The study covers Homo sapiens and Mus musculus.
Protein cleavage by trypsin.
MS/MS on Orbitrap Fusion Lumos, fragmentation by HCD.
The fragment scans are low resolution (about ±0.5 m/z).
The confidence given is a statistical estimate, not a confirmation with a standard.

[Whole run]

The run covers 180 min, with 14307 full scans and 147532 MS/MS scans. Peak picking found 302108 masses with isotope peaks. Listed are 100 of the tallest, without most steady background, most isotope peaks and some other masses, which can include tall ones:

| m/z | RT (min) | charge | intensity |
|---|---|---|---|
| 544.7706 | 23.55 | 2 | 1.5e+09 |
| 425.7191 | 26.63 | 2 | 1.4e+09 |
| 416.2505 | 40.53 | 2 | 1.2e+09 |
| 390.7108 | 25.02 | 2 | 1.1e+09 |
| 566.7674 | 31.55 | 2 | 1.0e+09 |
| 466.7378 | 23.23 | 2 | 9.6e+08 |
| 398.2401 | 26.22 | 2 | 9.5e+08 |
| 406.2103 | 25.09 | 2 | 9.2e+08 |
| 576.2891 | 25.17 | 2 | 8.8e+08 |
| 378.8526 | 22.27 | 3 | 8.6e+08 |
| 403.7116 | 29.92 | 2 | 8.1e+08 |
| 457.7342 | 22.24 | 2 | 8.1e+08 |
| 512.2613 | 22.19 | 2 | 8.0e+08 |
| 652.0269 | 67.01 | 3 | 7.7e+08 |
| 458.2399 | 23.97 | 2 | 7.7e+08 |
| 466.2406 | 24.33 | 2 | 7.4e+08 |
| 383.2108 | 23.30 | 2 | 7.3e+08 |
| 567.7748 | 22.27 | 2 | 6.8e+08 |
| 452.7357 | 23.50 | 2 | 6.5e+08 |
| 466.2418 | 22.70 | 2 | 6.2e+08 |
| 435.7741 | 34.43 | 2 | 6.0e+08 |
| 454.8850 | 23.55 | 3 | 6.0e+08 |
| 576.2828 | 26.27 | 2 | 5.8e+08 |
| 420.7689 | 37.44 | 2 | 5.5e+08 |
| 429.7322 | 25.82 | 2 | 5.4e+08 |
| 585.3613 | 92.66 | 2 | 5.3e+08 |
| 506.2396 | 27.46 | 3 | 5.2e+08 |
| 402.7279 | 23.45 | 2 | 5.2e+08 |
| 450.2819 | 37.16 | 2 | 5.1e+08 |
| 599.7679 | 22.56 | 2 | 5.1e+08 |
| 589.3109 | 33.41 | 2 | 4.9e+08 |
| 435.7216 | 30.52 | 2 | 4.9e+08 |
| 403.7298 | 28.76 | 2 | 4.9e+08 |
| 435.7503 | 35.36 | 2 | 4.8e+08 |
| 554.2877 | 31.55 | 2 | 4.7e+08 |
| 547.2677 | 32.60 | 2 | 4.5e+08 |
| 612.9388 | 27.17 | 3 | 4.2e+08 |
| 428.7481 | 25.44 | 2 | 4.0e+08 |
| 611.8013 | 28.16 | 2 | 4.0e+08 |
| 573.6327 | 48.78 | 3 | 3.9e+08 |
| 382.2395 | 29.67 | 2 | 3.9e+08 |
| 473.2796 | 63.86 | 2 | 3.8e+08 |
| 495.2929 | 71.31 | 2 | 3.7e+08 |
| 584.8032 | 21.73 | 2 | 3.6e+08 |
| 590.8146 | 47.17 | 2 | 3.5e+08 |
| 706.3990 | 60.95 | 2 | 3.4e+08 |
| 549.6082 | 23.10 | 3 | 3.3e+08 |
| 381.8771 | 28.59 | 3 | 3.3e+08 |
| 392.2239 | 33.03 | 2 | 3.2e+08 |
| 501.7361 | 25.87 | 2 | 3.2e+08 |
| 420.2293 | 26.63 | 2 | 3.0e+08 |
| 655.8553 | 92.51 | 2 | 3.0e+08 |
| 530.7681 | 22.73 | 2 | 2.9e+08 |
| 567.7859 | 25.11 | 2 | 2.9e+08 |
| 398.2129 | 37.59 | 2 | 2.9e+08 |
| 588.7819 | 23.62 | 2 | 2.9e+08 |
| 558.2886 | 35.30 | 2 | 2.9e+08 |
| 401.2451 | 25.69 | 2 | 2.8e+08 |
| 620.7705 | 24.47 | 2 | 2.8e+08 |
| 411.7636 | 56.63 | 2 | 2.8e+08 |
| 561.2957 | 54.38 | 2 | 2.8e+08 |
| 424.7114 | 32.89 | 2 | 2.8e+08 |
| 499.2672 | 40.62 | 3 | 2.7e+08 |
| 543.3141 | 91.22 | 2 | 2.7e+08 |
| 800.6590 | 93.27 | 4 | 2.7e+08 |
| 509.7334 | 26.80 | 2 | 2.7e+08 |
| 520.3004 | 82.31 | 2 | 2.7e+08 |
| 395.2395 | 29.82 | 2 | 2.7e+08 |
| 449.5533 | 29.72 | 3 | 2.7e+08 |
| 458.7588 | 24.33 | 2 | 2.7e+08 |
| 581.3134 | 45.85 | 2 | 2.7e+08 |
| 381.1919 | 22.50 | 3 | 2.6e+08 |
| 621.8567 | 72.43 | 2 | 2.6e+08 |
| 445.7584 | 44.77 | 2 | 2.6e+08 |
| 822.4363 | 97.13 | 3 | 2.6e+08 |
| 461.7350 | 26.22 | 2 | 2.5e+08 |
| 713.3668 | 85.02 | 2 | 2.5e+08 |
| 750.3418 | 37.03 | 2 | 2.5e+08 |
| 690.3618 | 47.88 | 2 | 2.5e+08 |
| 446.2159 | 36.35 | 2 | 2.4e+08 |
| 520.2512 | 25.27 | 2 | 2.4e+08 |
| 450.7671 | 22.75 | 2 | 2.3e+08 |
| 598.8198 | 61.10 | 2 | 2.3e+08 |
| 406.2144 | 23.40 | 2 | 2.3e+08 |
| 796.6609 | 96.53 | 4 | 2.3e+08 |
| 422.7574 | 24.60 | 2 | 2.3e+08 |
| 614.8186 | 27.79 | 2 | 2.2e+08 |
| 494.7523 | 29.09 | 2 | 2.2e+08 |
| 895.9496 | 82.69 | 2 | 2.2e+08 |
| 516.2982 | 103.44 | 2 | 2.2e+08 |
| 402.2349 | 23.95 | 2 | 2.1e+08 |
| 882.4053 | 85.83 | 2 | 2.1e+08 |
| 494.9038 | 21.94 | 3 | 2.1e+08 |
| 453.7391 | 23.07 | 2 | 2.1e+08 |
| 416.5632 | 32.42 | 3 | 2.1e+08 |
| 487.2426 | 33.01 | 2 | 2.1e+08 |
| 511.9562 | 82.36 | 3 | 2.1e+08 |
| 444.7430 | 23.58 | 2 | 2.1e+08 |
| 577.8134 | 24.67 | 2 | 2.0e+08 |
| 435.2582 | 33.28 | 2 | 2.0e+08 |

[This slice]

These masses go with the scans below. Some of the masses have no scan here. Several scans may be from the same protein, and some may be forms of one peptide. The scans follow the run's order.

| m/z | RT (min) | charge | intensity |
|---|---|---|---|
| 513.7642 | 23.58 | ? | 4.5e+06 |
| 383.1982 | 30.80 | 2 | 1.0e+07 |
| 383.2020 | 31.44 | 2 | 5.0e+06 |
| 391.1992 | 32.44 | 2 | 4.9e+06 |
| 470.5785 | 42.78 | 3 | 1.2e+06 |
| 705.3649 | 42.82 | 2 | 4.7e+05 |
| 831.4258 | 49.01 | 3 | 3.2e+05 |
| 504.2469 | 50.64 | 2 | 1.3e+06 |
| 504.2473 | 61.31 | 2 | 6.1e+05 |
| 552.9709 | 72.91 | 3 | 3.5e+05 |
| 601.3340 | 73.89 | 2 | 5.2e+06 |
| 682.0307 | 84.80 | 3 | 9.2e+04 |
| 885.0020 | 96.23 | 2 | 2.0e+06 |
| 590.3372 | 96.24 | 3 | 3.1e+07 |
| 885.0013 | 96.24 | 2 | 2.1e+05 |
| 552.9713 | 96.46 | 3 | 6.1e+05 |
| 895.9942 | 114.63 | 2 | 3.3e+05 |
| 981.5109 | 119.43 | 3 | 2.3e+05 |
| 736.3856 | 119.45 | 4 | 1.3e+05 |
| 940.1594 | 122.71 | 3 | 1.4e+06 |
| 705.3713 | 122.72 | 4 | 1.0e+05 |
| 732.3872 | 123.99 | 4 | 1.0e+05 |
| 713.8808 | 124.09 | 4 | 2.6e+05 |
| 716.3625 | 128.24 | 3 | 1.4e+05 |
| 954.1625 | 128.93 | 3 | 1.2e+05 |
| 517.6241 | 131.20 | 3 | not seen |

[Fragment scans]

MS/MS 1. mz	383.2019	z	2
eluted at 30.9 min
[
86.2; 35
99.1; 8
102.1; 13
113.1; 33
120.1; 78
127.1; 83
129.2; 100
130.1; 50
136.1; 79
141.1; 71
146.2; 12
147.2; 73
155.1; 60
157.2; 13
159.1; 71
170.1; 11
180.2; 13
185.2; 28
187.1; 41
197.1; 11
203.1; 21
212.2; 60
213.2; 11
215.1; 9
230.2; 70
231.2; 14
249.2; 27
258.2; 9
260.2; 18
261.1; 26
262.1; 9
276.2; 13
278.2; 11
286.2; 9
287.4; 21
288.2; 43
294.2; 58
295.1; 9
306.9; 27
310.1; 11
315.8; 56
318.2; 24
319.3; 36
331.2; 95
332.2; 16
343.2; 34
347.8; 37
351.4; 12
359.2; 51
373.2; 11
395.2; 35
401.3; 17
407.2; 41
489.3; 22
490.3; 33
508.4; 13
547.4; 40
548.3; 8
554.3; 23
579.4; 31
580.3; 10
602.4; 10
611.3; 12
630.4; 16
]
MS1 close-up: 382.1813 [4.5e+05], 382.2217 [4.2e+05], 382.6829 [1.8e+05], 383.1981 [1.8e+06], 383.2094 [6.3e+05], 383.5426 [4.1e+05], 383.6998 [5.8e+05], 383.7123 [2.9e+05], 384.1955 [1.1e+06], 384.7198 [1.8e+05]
Proposed sequence: (+26)-AGGFLM(ox)K, 85% / something unlisted, 15%
From: Phosphoglycerate kinase 1 (PGK1, P00558, Homo sapiens)
Ion assignments: 129.2 [y1-H2O] | 127.1 [a2] | 120.1 [imm(F)] | 147.2 [y1] | 212.2 [b3] | 155.1 [b2] | 294.2 [y2] | 359.2 [b4] | 407.2 [y3] | 86.2 [imm(L/I)] | 554.3 [y4] | 276.2 [y2-H2O] | 611.3 [y5]

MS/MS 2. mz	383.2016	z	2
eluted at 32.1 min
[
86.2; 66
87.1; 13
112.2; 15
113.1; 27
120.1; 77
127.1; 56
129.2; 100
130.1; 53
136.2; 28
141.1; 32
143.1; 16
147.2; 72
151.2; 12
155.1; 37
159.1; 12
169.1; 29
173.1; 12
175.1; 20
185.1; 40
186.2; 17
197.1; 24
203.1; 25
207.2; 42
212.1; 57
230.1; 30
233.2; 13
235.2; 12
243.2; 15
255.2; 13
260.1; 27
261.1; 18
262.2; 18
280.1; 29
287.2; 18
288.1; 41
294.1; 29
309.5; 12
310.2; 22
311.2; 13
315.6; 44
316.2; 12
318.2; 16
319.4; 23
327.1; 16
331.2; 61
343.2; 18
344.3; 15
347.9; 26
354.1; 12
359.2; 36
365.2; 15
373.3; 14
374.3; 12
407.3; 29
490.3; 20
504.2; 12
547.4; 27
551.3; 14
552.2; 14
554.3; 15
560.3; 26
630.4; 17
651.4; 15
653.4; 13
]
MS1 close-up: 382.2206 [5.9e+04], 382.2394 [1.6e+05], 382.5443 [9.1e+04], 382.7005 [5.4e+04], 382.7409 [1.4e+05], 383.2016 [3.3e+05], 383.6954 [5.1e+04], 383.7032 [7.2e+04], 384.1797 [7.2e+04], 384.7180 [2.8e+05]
Proposed sequence: not identified

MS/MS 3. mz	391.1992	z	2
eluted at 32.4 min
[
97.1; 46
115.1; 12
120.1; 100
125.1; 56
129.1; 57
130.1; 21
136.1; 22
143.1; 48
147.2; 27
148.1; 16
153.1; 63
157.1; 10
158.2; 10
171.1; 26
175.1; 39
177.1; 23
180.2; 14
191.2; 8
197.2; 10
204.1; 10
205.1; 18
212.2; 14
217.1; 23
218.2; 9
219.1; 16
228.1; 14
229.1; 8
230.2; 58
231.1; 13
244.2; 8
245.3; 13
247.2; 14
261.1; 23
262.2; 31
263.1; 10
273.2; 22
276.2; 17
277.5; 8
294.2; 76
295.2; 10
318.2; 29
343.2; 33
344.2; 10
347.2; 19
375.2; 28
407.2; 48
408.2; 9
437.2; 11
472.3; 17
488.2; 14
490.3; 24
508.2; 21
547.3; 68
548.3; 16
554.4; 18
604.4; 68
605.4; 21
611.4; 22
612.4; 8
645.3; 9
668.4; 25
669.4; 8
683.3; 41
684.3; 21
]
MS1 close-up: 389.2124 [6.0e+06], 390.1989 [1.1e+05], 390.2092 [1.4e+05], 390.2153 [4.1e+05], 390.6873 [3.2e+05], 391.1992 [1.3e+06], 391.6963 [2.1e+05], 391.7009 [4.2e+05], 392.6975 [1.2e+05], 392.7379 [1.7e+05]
Against scan 1, the neutral mass is about 15.99 Da heavier. The peaks in common include that scan's y1, y2, y3, y4 and y5. Moved by the same mass: that scan's b2 to 171.1, b3 to 228.1, b4 to 375.2.
Proposed sequence: (ac)-AGGFLM(ox)K, 85% / something unlisted, 15%
From: Phosphoglycerate kinase 1 (PGK1, P00558, Homo sapiens)
Ion assignments: 120.1 [imm(F)] | 294.2 [y2] | 153.1 [b2-H2O] | 129.1 [y1-H2O] | 143.1 [a2] | 407.2 [y3] | 375.2 [b4] | 147.2 [y1] | 171.1 [b2] | 668.4 [y6] | 611.4 [y5] | 554.4 [y4] | 276.2 [y2-H2O] | 228.1 [b3] | 488.2 [b5] | 408.2 [y3 13C] | 612.4 [y5 13C] | 669.4 [y6 13C] | 277.5 [y4²⁺]

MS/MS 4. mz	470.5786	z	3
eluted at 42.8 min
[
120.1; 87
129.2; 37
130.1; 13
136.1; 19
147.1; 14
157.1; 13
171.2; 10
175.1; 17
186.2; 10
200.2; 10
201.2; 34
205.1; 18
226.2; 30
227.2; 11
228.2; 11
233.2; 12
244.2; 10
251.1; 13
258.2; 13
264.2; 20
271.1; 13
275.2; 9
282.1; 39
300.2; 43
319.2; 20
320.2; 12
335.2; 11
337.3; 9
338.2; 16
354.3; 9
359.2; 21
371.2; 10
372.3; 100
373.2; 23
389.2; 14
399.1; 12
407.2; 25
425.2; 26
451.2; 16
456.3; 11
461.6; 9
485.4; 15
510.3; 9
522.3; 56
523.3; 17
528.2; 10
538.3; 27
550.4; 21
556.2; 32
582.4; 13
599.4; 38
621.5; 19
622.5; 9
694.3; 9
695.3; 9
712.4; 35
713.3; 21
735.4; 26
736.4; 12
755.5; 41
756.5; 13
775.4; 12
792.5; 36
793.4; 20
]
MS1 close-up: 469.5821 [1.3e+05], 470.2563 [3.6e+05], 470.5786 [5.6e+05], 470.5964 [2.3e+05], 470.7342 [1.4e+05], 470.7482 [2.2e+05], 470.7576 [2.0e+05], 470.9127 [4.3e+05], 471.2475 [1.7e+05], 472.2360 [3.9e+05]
Proposed sequence: (ac)-AHSSMVGVNLPQK, 85% / something unlisted, 15%
From: Phosphoglycerate kinase 1 (PGK1, P00558, Homo sapiens)
Ion assignments: 372.3 [y3] | 300.2 [y5²⁺] | 755.5 [y7] | 599.4 [y5] | 129.2 [y1-H2O] | 712.4 [b7] | 556.2 [b5] | 538.3 [b5-H2O] | 425.2 [b4] | 407.2 [b4-H2O] | 373.2 [y3 13C] | 713.3 [b7 13C] | 338.2 [b3] | 485.4 [y4] | 147.1 [y1] | 582.4 [y5-NH3] | 756.5 [y7 13C] | 258.2 [y2-NH3] | 251.1 [b2] | 275.2 [y2] | 694.3 [b7-H2O] | 354.3 [y3-H2O]

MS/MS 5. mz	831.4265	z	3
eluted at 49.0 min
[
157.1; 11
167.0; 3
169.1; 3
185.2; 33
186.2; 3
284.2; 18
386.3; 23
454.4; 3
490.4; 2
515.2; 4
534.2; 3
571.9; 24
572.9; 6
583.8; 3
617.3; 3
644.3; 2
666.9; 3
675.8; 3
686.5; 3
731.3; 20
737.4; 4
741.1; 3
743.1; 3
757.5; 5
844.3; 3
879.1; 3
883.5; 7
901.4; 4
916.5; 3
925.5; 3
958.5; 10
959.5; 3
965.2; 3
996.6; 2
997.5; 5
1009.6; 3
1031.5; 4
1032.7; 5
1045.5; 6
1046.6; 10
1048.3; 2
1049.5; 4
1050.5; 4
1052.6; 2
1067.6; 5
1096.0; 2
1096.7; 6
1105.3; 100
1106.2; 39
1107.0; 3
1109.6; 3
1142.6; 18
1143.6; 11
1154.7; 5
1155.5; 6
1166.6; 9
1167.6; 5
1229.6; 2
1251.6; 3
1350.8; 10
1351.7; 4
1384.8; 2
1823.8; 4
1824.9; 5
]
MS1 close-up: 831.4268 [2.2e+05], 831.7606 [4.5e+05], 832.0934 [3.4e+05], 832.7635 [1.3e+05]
Proposed sequence: SPVPSLRPSSTGPSPSGGLSEEPAAK, 99%
From: Uncharacterized protein KIAA1671 (KIAA1671, Q9BY89, Homo sapiens)
Ion assignments: 1105.3 [y23²⁺] | 185.2 [b2] | 571.9 [y12²⁺] | 386.3 [y4] | 731.3 [y7] | 284.2 [b3] | 1142.6 [y12] | 1143.6 [y12 13C] | 157.1 [a2] | 1350.8 [b14] | 958.5 [y10] | 1166.6 [b12] | 883.5 [y9-H2O] | 1045.5 [y11] | 1154.7 [y24²⁺] | 1167.6 [b12 13C] | 515.2 [y5] | 1351.7 [b14 13C] | 737.4 [b7] | 901.4 [y9] | 959.5 [y10 13C] | 666.9 [b14-H2O²⁺] | 1109.6 [b11] | 583.8 [b12²⁺] | 743.1 [y16²⁺] | 167.0 [b2-H2O] | 644.3 [y6] | 1229.6 [y13]

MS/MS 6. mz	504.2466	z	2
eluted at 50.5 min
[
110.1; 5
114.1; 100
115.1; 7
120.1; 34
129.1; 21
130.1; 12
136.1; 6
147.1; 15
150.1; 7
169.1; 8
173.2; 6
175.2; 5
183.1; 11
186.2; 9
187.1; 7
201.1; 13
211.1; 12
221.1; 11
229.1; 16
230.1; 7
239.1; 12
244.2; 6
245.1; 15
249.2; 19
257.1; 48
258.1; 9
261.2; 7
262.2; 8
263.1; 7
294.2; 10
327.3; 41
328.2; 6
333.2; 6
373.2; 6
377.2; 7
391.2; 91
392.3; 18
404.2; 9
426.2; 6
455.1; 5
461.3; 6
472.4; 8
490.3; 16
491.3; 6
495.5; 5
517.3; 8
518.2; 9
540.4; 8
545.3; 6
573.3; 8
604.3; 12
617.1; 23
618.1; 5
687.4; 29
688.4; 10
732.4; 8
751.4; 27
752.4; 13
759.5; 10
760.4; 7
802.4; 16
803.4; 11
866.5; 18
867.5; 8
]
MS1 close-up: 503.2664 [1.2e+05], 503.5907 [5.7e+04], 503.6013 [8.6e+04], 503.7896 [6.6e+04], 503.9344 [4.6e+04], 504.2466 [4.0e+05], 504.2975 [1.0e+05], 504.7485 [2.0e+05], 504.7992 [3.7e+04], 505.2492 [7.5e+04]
Proposed sequence: (ac)-VDFNVPM(ox)K, 85% / something unlisted, 15%
From: Phosphoglycerate kinase 1 (PGK1, P00558, Homo sapiens) (or a close relative)
Ion assignments: 114.1 [a1] | 391.2 [y3] | 257.1 [b2] | 120.1 [imm(F)] | 751.4 [y6] | 129.1 [y1-H2O] | 392.3 [y3 13C] | 866.5 [y7] | 229.1 [a2] | 490.3 [y4] | 147.1 [y1] | 752.4 [y6 13C] | 239.1 [b2-H2O] | 604.3 [y5] | 294.2 [y2] | 518.2 [b4] | 404.2 [b3] | 867.5 [y7 13C] | 373.2 [y3-H2O] | 491.3 [y4 13C]

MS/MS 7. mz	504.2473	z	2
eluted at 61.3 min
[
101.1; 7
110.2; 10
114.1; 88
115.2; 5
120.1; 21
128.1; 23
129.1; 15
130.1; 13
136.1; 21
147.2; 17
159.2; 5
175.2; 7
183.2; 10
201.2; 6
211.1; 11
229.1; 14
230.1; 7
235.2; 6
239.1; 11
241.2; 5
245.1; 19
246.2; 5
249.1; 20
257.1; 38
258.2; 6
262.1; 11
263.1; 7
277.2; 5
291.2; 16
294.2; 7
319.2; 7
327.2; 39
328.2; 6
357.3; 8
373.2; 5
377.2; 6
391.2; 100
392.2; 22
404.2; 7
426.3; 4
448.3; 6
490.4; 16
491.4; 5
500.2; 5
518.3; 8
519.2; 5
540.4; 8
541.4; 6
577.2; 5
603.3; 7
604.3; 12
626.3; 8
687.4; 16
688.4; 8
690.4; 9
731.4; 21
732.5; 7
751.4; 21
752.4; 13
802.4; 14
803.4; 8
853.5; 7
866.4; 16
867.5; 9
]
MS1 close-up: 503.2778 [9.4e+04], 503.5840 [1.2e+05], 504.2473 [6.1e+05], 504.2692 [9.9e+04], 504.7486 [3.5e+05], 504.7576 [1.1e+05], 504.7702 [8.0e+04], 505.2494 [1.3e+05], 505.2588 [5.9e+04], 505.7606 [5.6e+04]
The same precursor as scan 6, but 11 min later. The peaks in common include that scan's b4, y1, y2, y3, y4, y5, y6 and y7.
Proposed sequence: (ac)-VDFNVPM(ox)K, 85% / something unlisted, 15%
From: Phosphoglycerate kinase 1 (PGK1, P00558, Homo sapiens) (or a close relative)
Ion assignments: 391.2 [y3] | 114.1 [a1] | 257.1 [b2] | 392.2 [y3 13C] | 751.4 [y6] | 120.1 [imm(F)] | 147.2 [y1] | 866.4 [y7] | 490.4 [y4] | 229.1 [a2] | 752.4 [y6 13C] | 604.3 [y5] | 239.1 [b2-H2O] | 867.5 [y7 13C] | 518.3 [b4] | 294.2 [y2] | 404.2 [b3] | 277.2 [y2-NH3] | 373.2 [y3-H2O] | 500.2 [b4-H2O] | 491.4 [y4 13C]

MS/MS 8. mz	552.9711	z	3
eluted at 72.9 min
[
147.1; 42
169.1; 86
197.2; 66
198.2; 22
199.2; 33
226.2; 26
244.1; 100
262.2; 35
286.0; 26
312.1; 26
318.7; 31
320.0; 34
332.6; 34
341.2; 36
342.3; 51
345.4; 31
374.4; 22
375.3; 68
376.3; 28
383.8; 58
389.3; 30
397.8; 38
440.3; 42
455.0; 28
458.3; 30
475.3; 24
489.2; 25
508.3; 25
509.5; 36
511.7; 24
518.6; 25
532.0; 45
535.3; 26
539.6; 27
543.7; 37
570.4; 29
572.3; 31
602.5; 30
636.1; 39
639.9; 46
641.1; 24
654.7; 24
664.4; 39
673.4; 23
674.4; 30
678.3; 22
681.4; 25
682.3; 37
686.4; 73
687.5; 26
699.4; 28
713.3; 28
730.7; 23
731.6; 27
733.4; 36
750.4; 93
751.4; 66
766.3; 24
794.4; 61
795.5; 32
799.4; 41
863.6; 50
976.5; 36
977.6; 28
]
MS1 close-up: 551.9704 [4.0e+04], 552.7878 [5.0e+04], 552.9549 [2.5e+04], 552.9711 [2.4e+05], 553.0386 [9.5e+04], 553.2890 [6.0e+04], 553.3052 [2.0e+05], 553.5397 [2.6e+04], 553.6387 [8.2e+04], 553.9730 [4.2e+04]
Proposed sequence: (+26)-VADKIQLINNM(ox)LDK, 85% / something unlisted, 15%
From: Phosphoglycerate kinase 1 (PGK1, P00558, Homo sapiens)
Ion assignments: 750.4 [y6] | 169.1 [a2] | 375.3 [y3] | 197.2 [b2] | 794.4 [b7] | 863.6 [y7] | 147.1 [y1] | 440.3 [b4] | 636.1 [y5] | 397.8 [b7²⁺] | 976.5 [y8] | 262.2 [y2] | 795.5 [b7 13C] | 977.6 [y8 13C] | 535.3 [b5-H2O] | 312.1 [b3] | 489.2 [y8²⁺] | 681.4 [b6] | 511.7 [b9²⁺ or y13³⁺] | 766.3 [y13²⁺] | 730.7 [y12²⁺] | 673.4 [y11²⁺]

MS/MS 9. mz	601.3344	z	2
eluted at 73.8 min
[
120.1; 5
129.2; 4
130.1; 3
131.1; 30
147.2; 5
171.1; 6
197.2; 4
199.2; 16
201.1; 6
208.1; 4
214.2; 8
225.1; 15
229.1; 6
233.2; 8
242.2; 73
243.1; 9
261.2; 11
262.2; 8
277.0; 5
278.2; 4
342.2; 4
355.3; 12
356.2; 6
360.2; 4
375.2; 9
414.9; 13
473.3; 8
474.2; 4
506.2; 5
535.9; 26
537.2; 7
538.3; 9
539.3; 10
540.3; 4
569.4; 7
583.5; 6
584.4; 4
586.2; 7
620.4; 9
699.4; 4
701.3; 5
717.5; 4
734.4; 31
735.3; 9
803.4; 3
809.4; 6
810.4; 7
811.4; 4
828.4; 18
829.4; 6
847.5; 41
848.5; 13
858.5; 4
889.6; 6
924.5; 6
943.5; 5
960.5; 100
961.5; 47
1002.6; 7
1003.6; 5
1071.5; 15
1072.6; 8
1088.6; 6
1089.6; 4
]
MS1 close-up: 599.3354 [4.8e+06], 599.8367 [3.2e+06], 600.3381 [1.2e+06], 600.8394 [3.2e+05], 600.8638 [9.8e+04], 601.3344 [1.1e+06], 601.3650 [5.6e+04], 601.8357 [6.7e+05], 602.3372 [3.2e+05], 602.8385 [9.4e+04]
Compared with scan 8, the neutral mass is about 455.24 Da lighter. The peaks in common include scan 8's y1, y2 and y3.
Proposed sequence: IQLINNMLDK, 99%
From: Phosphoglycerate kinase 1 (PGK1, P00558, Homo sapiens)
Ion assignments: 960.5 [y8] | 242.2 [b2] | 961.5 [y8 13C] | 847.5 [y7] | 734.4 [y6] | 535.9 [y9-H2O²⁺] | 1071.5 [y9-NH3] | 225.1 [b2-NH3] | 848.5 [y7 13C] | 355.3 [b3] | 735.3 [y6 13C] | 375.2 [y3] | 620.4 [y5] | 214.2 [a2] | 262.2 [y2] | 1072.6 [y9-NH3 13C] | 810.4 [b7-NH3] | 1088.6 [y9] | 809.4 [b7-H2O] | 147.2 [y1] | 506.2 [y4] | 943.5 [y8-NH3] | 811.4 [b7-NH3 13C] | 129.2 [y1-H2O] | 1089.6 [y9 13C]

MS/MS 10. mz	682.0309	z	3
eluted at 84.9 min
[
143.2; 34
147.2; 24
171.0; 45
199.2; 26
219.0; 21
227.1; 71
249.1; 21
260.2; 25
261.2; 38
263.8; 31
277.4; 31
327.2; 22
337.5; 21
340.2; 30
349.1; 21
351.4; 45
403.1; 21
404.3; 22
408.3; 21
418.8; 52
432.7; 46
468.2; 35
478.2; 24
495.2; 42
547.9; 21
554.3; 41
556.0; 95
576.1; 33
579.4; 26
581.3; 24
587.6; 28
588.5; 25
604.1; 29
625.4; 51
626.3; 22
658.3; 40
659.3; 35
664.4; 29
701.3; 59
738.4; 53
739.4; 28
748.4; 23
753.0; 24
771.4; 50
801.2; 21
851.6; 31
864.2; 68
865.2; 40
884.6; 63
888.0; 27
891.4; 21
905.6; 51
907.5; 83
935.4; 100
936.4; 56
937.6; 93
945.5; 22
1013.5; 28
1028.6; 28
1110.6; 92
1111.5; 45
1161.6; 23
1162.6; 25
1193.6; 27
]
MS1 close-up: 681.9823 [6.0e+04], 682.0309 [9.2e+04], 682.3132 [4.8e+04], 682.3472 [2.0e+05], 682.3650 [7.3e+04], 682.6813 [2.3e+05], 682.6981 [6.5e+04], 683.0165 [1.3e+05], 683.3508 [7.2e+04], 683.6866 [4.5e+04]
Proposed sequence: AVFLRPSSSTM(ox)ILFETTK, 99%
From: Uncharacterized protein KIAA1671 (KIAA1671, Q9BY89, Homo sapiens)
Ion assignments: 937.6 [y16²⁺] | 864.2 [y15²⁺] | 738.4 [y6] | 625.4 [y5] | 771.4 [b7] | 171.0 [b2] | 143.2 [a2] | 851.6 [y7] | 739.4 [y6 13C] | 1028.6 [b10-H2O] | 1193.6 [b11] | 147.2 [y1] | 478.2 [y4] | 626.3 [y5 13C] | 945.5 [b9] | 349.1 [y3]

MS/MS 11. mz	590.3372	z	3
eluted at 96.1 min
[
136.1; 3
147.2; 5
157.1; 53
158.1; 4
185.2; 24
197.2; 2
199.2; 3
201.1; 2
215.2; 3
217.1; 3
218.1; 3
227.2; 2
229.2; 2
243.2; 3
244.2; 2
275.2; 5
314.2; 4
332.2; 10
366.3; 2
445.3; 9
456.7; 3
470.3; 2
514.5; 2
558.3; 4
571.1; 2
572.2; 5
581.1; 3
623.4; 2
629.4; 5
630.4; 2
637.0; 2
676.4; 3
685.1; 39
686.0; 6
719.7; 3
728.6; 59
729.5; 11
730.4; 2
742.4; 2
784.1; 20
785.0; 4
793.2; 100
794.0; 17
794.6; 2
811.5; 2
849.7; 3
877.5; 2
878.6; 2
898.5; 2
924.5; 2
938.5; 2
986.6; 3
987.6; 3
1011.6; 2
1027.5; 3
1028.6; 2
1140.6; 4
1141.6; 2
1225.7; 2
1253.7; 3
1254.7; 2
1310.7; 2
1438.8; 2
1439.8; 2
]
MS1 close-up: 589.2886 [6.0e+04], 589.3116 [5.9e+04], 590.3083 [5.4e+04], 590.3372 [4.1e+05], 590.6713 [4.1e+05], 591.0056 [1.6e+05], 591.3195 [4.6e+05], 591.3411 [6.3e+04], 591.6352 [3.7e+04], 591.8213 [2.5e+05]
Proposed sequence: ALESPERPFLAILGGAK, 99%
From: Phosphoglycerate kinase 1 (PGK1, P00558, Homo sapiens)
Ion assignments: 793.2 [y15²⁺] | 728.6 [y14²⁺] | 157.1 [a2] | 685.1 [y13²⁺] | 185.2 [b2] | 784.1 [y15-H2O²⁺] | 332.2 [y4] | 445.3 [y5] | 147.2 [y1] | 572.2 [y11²⁺] | 629.4 [y7] | 275.2 [y3] | 1140.6 [b10] | 558.3 [y6] | 849.7 [y16²⁺] | 986.6 [y10] | 1027.5 [b9] | 218.1 [y2] | 987.6 [y10 13C] | 630.4 [y7 13C] | 1141.6 [b10 13C] | 742.4 [y8] | 514.5 [b9²⁺] | 1028.6 [b9 13C]

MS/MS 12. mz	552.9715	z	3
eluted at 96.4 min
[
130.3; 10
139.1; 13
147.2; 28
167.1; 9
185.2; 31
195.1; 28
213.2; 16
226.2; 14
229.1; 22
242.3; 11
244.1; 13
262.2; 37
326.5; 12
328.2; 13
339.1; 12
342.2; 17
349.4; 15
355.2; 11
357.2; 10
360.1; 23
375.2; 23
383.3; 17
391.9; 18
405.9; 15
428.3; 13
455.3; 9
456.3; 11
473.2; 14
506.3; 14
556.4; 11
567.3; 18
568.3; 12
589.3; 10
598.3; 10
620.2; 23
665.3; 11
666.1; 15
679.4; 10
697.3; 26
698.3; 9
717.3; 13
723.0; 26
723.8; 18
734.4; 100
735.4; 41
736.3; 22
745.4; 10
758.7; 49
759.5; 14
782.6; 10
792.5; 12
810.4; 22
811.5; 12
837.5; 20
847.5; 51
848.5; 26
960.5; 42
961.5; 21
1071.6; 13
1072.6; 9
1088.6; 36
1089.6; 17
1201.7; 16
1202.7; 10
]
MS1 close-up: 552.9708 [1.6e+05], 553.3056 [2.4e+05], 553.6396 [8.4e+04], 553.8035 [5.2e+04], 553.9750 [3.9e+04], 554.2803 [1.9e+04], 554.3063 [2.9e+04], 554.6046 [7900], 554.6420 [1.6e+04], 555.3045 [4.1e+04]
Compared with scan 9, this peptide measures about 455.24 Da heavier. Recurring here: that scan's y2, y3, y4, y5, y6, y7, y8 and y9. Shifted by that mass: that scan's b2 to 697.3 (b6 here), b3 to 810.4 (b7 here).
Proposed sequence: (ac)-VADKIQLINNMLDK, 80% / something unlisted, 20%
From: Phosphoglycerate kinase 1 (PGK1, P00558, Homo sapiens), if the peptide is right
Ion assignments: 734.4 [y6] | 847.5 [y7] | 758.7 [y13²⁺] | 960.5 [y8] | 735.4 [y6 13C] | 262.2 [y2] | 1088.6 [y9] | 185.2 [a2] | 147.2 [y1] | 195.1 [b2-H2O] | 697.3 [b6] | 848.5 [y7 13C] | 723.0 [y12²⁺] | 620.2 [y5] | 375.2 [y3] | 810.4 [b7] | 961.5 [y8 13C] | 1089.6 [y9 13C] | 1201.7 [y10] | 213.2 [b2] | 349.4 [b6²⁺] | 405.9 [b7²⁺] | 506.3 [y4] | 428.3 [a4] | 1071.6 [y9-NH3] | 717.3 [y6-NH3] | 328.2 [b3] | 811.5 [b7 13C] | 792.5 [b7-H2O] | 456.3 [b4] | 665.3 [y11²⁺] | 357.2 [y3-H2O] | 679.4 [b6-H2O] | 1202.7 [y10 13C] | 698.3 [b6 13C] | 1072.6 [y9-NH3 13C]

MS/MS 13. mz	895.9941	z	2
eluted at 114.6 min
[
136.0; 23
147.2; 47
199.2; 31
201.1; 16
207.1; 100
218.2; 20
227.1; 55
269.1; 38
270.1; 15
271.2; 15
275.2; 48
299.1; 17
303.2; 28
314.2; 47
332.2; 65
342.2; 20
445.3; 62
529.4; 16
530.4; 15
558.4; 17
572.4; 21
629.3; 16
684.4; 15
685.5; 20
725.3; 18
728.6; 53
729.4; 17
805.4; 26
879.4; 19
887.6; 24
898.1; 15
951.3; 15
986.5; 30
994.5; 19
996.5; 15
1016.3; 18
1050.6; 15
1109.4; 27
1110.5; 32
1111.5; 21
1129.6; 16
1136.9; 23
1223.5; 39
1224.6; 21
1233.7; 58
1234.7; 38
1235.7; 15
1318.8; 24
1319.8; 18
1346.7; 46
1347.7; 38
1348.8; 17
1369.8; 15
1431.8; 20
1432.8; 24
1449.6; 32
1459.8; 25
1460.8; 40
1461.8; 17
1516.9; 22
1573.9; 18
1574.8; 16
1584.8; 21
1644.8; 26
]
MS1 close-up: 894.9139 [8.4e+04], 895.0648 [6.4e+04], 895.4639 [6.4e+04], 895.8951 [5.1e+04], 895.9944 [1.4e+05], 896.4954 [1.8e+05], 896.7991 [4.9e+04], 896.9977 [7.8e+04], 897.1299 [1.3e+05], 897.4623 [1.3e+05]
Proposed sequence: no confident match

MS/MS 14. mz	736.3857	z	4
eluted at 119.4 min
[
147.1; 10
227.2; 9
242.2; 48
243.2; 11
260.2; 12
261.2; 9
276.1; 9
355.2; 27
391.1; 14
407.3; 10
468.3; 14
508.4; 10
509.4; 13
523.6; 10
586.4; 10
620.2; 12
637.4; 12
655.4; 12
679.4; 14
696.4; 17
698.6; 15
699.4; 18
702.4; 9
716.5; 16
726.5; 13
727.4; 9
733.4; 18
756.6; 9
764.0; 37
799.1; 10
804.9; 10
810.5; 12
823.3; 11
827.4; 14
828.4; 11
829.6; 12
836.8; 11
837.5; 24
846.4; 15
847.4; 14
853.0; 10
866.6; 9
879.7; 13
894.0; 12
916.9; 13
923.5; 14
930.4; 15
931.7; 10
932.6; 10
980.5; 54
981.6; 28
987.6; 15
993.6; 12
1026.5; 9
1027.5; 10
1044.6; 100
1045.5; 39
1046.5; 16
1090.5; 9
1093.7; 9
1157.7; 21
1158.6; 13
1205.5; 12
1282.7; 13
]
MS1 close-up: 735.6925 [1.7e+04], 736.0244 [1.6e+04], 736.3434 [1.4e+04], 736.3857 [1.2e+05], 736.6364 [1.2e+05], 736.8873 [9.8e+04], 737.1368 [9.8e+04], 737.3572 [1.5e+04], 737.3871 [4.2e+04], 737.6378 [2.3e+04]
Relative to scan 9, this peptide measures about 1740.86 Da heavier. Recurring here: that scan's b2, b3 and y1.
Proposed sequence: IQLINNMLDKVNEM(ox)IIGGGM(ox)AFTFLK, 95%
From: Phosphoglycerate kinase 1 (PGK1, P00558, Homo sapiens)
Ion assignments: 1044.6 [y10] | 242.2 [b2] | 1045.5 [y10 13C] | 355.2 [b3] | 1157.7 [y11] | 696.4 [b6] | 987.6 [y9] | 930.4 [y8] | 923.5 [b8-NH3] | 468.3 [b4] | 827.4 [b7] | 679.4 [b6-NH3] | 726.5 [y6] | 1158.6 [y11 13C] | 1282.7 [b11] | 637.4 [y5-H2O] | 655.4 [y5] | 260.2 [y2] | 407.3 [y3] | 147.1 [y1] | 508.4 [y4] | 1026.5 [y10-H2O or b19-H2O²⁺]

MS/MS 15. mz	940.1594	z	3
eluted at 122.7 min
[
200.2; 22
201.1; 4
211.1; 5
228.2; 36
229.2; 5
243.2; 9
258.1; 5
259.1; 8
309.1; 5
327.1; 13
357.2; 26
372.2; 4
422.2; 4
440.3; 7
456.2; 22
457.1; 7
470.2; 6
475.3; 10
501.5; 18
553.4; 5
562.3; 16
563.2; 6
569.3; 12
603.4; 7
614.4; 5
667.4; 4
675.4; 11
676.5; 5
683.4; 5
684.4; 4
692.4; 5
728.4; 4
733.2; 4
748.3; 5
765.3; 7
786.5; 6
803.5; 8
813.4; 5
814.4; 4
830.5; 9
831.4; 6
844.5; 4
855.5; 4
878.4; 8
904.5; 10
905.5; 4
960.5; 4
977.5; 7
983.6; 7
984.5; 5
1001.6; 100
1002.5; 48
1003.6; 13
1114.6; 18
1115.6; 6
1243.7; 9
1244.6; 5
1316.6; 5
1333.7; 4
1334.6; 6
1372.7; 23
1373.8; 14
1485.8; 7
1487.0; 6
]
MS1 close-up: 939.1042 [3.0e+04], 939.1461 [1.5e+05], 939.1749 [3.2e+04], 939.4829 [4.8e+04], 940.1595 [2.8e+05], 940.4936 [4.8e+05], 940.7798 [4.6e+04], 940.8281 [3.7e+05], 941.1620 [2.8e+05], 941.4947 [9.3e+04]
Proposed sequence: NLEVLNFFNNQIEELPTQISSLQK, 99%
From: Ras suppressor protein 1 (RSU1, Q15404, Homo sapiens)
Ion assignments: 1001.6 [y9] | 1002.5 [y9 13C] | 228.2 [b2] | 357.2 [b3] | 1372.7 [y12] | 200.2 [a2] | 456.2 [b4] | 501.5 [y9²⁺] | 1114.6 [y10] | 562.3 [y5] | 1373.8 [y12 13C] | 569.3 [b5] | 675.4 [y6] | 475.3 [y4] | 904.5 [y8] | 830.5 [b7] | 1243.7 [y11] | 803.5 [y7] | 983.6 [y9-H2O] | 1485.8 [y13] | 977.5 [b8] | 457.1 [b4 13C] | 1487.0 [y13 13C] | 1115.6 [y10 13C] | 831.4 [b7 13C] | 786.5 [y7-NH3] | 563.2 [y5 13C] | 1244.6 [y11 13C] | 683.4 [b6] | 813.4 [b7-NH3] | 258.1 [y2-NH3] | 211.1 [b2-NH3] | 1316.6 [b11-NH3] | 676.5 [y6 13C] | 905.5 [y8 13C] | 855.5 [y15-H2O²⁺] | 960.5 [b8-NH3] | 1333.7 [b11]

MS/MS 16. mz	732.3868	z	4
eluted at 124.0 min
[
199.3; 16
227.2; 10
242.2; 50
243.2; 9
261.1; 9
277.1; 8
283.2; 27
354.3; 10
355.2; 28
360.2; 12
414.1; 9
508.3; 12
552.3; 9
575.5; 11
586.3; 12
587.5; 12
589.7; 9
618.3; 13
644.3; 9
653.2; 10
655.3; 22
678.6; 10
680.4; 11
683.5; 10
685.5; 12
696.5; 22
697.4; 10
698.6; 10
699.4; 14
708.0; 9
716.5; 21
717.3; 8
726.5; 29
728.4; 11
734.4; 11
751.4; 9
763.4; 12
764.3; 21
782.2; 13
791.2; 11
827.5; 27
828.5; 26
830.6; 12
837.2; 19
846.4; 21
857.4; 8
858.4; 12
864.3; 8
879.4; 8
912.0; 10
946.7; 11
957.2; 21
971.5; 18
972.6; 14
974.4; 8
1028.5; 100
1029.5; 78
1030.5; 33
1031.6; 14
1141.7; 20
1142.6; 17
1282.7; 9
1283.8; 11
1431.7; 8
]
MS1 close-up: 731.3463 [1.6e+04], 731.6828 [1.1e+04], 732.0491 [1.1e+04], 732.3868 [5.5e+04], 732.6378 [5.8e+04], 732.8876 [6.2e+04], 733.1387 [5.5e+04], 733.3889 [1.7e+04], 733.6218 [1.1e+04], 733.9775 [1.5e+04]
Relative to scan 14, the neutral mass is about 16.00 Da lighter. The peaks in common include scan 14's b2, b3, b6, b7, b11, y4, y5 and y6. Shifted by that mass: that scan's y9 to 971.5, y10 to 1028.5, y11 to 1141.7.
Proposed sequence: IQLINNMLDKVNEM(ox)IIGGGMAFTFLK, 99%
From: Phosphoglycerate kinase 1 (PGK1, P00558, Homo sapiens)
Ion assignments: 1028.5 [y10] | 1029.5 [y10 13C] | 242.2 [b2] | 726.5 [y6] | 355.2 [b3] | 827.5 [b7] | 655.3 [y5] | 696.5 [b6] | 1141.7 [y11] | 837.2 [b14²⁺] | 971.5 [y9] | 1142.6 [y11 13C] | 972.6 [y9 13C] | 858.4 [y23³⁺] | 508.3 [y4] | 763.4 [b13²⁺] | 697.4 [b6 13C] | 1282.7 [b11] | 857.4 [y7]

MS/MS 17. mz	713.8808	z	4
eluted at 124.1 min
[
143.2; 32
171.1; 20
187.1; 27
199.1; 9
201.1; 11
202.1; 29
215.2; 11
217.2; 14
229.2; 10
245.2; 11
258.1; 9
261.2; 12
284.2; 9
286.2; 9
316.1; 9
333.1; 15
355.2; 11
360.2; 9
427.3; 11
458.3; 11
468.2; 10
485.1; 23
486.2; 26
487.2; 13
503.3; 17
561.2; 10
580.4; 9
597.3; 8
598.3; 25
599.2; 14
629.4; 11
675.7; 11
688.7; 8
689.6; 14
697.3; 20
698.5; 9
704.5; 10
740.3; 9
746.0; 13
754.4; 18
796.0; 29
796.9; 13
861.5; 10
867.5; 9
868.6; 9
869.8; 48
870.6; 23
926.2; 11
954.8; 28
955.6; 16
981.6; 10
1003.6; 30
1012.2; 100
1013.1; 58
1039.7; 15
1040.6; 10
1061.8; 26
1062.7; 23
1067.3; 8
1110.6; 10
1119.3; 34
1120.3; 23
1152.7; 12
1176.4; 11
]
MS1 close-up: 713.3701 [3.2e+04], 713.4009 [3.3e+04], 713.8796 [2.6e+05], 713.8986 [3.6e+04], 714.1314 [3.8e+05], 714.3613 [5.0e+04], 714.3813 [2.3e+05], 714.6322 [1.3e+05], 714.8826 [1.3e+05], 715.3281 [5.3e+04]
Proposed sequence: GISNMLDVN(deam)GLFTLSHITQLVLSHNK, 95%
From: Ras suppressor protein 1 (RSU1, Q15404, Homo sapiens)
Ion assignments: 1012.2 [y18²⁺] | 869.8 [y15²⁺] | 1119.3 [y20²⁺] | 143.2 [a2] | 796.0 [y14²⁺] | 954.8 [y17²⁺] | 486.2 [b5-NH3] | 1061.8 [y19²⁺] | 598.3 [y5] | 485.1 [y4] | 171.1 [b2] | 697.3 [y6] | 503.3 [b5] | 1039.7 [y9] | 1152.7 [y10] | 261.2 [y2] | 926.2 [y16²⁺] | 355.2 [b4-NH3] | 468.2 [y4-NH3] | 1040.6 [y9 13C] | 258.1 [b3] | 698.5 [y6 13C]

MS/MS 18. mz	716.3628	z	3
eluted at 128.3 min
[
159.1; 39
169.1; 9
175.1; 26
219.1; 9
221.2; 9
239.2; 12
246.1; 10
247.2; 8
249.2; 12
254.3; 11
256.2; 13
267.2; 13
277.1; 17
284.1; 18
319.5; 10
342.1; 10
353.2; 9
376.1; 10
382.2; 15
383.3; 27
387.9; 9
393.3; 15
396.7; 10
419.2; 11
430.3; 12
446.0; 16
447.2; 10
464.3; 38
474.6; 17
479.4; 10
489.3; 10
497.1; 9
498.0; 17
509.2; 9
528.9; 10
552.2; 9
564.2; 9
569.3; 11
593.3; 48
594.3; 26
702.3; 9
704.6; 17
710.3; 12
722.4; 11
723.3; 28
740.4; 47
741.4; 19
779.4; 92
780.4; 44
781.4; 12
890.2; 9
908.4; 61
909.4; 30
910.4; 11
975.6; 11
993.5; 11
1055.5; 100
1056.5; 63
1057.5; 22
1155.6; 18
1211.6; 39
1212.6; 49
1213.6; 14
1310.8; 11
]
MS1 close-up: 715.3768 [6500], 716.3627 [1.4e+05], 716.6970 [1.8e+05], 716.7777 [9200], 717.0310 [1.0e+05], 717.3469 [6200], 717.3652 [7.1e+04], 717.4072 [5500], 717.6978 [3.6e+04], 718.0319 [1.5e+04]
Proposed sequence: (ac)-QIVWNGPVGVFEWEAFAR, 85% / something unlisted, 15%
From: Phosphoglycerate kinase 1 (PGK1, P00558, Homo sapiens)
Ion assignments: 1055.5 [y8] | 779.4 [y6] | 1056.5 [y8 13C] | 908.4 [y7] | 593.3 [y5] | 740.4 [b6] | 780.4 [y6 13C] | 1211.6 [y10] | 159.1 [imm(W)] | 464.3 [y4] | 909.4 [y7 13C] | 723.3 [b6-NH3] | 383.3 [b3] | 175.1 [y1] | 741.4 [b6 13C] | 284.1 [b2] | 704.6 [y12²⁺] | 393.3 [y3] | 267.2 [b2-NH3] | 256.2 [a2] | 1310.8 [y11] | 569.3 [b4] | 993.5 [b9] | 722.4 [b6-H2O] | 246.1 [y2] | 497.1 [b9²⁺]

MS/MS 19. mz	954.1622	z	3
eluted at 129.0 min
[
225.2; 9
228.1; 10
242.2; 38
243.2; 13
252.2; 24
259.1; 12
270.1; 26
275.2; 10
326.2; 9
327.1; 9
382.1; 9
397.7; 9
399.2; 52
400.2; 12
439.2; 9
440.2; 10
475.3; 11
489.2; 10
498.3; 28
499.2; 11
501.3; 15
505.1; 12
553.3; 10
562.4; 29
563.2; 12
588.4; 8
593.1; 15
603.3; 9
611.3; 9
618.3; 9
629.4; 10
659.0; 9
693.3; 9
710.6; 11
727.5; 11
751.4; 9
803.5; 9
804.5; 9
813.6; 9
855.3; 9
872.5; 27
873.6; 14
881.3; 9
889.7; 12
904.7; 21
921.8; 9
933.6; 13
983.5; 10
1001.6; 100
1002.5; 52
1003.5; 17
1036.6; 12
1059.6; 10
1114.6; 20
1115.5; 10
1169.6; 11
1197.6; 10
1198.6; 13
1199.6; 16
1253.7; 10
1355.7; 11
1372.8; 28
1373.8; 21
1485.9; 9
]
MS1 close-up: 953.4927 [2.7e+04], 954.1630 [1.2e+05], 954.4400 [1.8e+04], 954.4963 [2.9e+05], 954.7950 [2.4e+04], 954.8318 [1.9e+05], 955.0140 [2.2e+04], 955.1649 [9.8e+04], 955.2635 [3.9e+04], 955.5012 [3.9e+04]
Against scan 15, the neutral mass is about 42.01 Da heavier. Recurring here: that scan's y4, y5, y7, y8, y9, y10, y12 and y13. Shifted by that mass: scan 15's b2 to 270.1, b3 to 399.2, b4 to 498.3, b5 to 611.3, b7 to 872.5.
Proposed sequence: (ac)-NLEVLNFFNNQIEELPTQISSLQK, 85% / something unlisted, 15%
From: Ras suppressor protein 1 (RSU1, Q15404, Homo sapiens)
Ion assignments: 1001.6 [y9] | 399.2 [b3] | 1002.5 [y9 13C] | 242.2 [a2] | 562.4 [y5] | 1372.8 [y12] | 498.3 [b4] | 872.5 [b7] | 270.1 [b2] | 252.2 [b2-H2O] | 1373.8 [y12 13C] | 904.7 [y8] | 1114.6 [y10] | 873.6 [b7 13C] | 400.2 [b3 13C] | 475.3 [y4] | 499.2 [b4 13C] | 1115.5 [y10 13C] | 275.2 [y2] | 1059.6 [y18-H2O²⁺] | 803.5 [y7] | 611.3 [b5] | 1485.9 [y13] | 921.8 [y16²⁺ or b15-H2O²⁺]

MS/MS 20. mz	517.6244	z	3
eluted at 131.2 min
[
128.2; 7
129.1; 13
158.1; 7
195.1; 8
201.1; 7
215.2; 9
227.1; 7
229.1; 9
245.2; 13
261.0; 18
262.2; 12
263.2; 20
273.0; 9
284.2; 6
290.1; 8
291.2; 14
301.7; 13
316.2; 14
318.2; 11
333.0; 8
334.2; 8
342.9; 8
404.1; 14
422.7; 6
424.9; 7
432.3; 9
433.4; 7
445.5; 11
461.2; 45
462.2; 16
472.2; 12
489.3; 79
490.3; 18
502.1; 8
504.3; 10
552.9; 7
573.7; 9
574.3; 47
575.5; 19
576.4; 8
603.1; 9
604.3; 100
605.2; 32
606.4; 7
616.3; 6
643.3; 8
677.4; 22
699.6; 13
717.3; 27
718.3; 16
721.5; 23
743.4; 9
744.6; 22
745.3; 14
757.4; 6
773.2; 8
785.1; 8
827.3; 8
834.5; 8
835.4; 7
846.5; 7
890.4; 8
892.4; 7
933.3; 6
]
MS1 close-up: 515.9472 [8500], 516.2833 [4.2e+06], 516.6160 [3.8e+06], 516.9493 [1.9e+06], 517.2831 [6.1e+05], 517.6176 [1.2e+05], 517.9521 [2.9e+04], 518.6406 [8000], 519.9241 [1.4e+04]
Proposed sequence: (ac)-TFIGIFLIDGVTGR, 90%
From: ER membrane protein complex subunit 1 (EMC1, Q8N766, Homo sapiens)
Ion assignments: 604.3 [y6] | 489.3 [y5] | 574.3 [b5 or y11²⁺] | 461.2 [b4] | 605.2 [y6 13C] | 717.3 [y7] | 721.5 [b6] | 263.2 [a2] | 490.3 [y5 13C] | 462.2 [b4 13C] | 718.3 [y7 13C] | 291.2 [b2] | 404.1 [b3] | 316.2 [y3-NH3] | 245.2 [y5²⁺] | 472.2 [y5-NH3] | 432.3 [y4] | 834.5 [b7] | 158.1 [y1-NH3]

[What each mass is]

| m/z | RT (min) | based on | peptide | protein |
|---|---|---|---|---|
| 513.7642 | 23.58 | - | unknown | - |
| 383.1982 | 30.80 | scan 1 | (+26)-AGGFLM(ox)K | PGK1 |
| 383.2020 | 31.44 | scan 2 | unknown | - |
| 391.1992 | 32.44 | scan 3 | (ac)-AGGFLM(ox)K | PGK1 |
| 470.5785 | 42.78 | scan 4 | (ac)-AHSSMVGVNLPQK | PGK1 |
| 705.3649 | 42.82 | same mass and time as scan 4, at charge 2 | (ac)-AHSSMVGVNLPQK | PGK1 |
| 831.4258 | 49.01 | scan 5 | SPVPSLRPSSTGPSPSGGLSEEPAAK | KIAA1671 |
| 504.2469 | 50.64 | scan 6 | (ac)-VDFNVPM(ox)K | PGK1 (or a close relative) |
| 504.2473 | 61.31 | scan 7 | (ac)-VDFNVPM(ox)K | PGK1 (or a close relative) |
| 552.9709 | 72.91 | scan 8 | (+26)-VADKIQLINNM(ox)LDK | PGK1 |
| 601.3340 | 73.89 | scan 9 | IQLINNMLDK | PGK1 |
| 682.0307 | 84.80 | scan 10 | AVFLRPSSSTM(ox)ILFETTK | KIAA1671 |
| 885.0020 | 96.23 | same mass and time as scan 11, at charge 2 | ALESPERPFLAILGGAK | PGK1 |
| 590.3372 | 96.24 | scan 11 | ALESPERPFLAILGGAK | PGK1 |
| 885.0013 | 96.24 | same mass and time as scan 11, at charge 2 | ALESPERPFLAILGGAK | PGK1 |
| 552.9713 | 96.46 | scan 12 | (ac)-VADKIQLINNMLDK (uncertain) | PGK1, if the peptide is right |
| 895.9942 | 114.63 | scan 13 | unknown | - |
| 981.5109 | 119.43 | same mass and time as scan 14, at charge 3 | IQLINNMLDKVNEM(ox)IIGGGM(ox)AFTFLK | PGK1 |
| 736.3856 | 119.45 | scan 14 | IQLINNMLDKVNEM(ox)IIGGGM(ox)AFTFLK | PGK1 |
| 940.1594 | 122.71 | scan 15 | NLEVLNFFNNQIEELPTQISSLQK | RSU1 |
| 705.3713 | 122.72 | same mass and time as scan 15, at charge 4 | NLEVLNFFNNQIEELPTQISSLQK | RSU1 |
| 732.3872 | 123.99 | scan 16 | IQLINNMLDKVNEM(ox)IIGGGMAFTFLK | PGK1 |
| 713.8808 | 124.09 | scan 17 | GISNMLDVN(deam)GLFTLSHITQLVLSHNK | RSU1 |
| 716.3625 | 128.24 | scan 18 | (ac)-QIVWNGPVGVFEWEAFAR | PGK1 |
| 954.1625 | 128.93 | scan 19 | (ac)-NLEVLNFFNNQIEELPTQISSLQK | RSU1 |
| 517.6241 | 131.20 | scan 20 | (ac)-TFIGIFLIDGVTGR | EMC1 |

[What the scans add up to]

- Scans 1, 3, 4, 6, 7, 8, 9, 11, 14, 16 and 18: 8 peptides of Phosphoglycerate kinase 1 (PGK1, P00558, Homo sapiens). These scans cover residues 23-30, 172-191, 200-246 and 333-350 of its 417 residues. 1 of the peptides could also come from a close relative. Scan 12 may belong here too.
- Scans 5 and 10: 2 peptides of Uncharacterized protein KIAA1671 (KIAA1671, Q9BY89, Homo sapiens). These scans cover residues 79-104 and 134-151 of its 1806 residues.
- Scans 15, 17 and 19: 2 peptides of Ras suppressor protein 1 (RSU1, Q15404, Homo sapiens). These scans cover residues 26-51 and 64-87 of its 277 residues.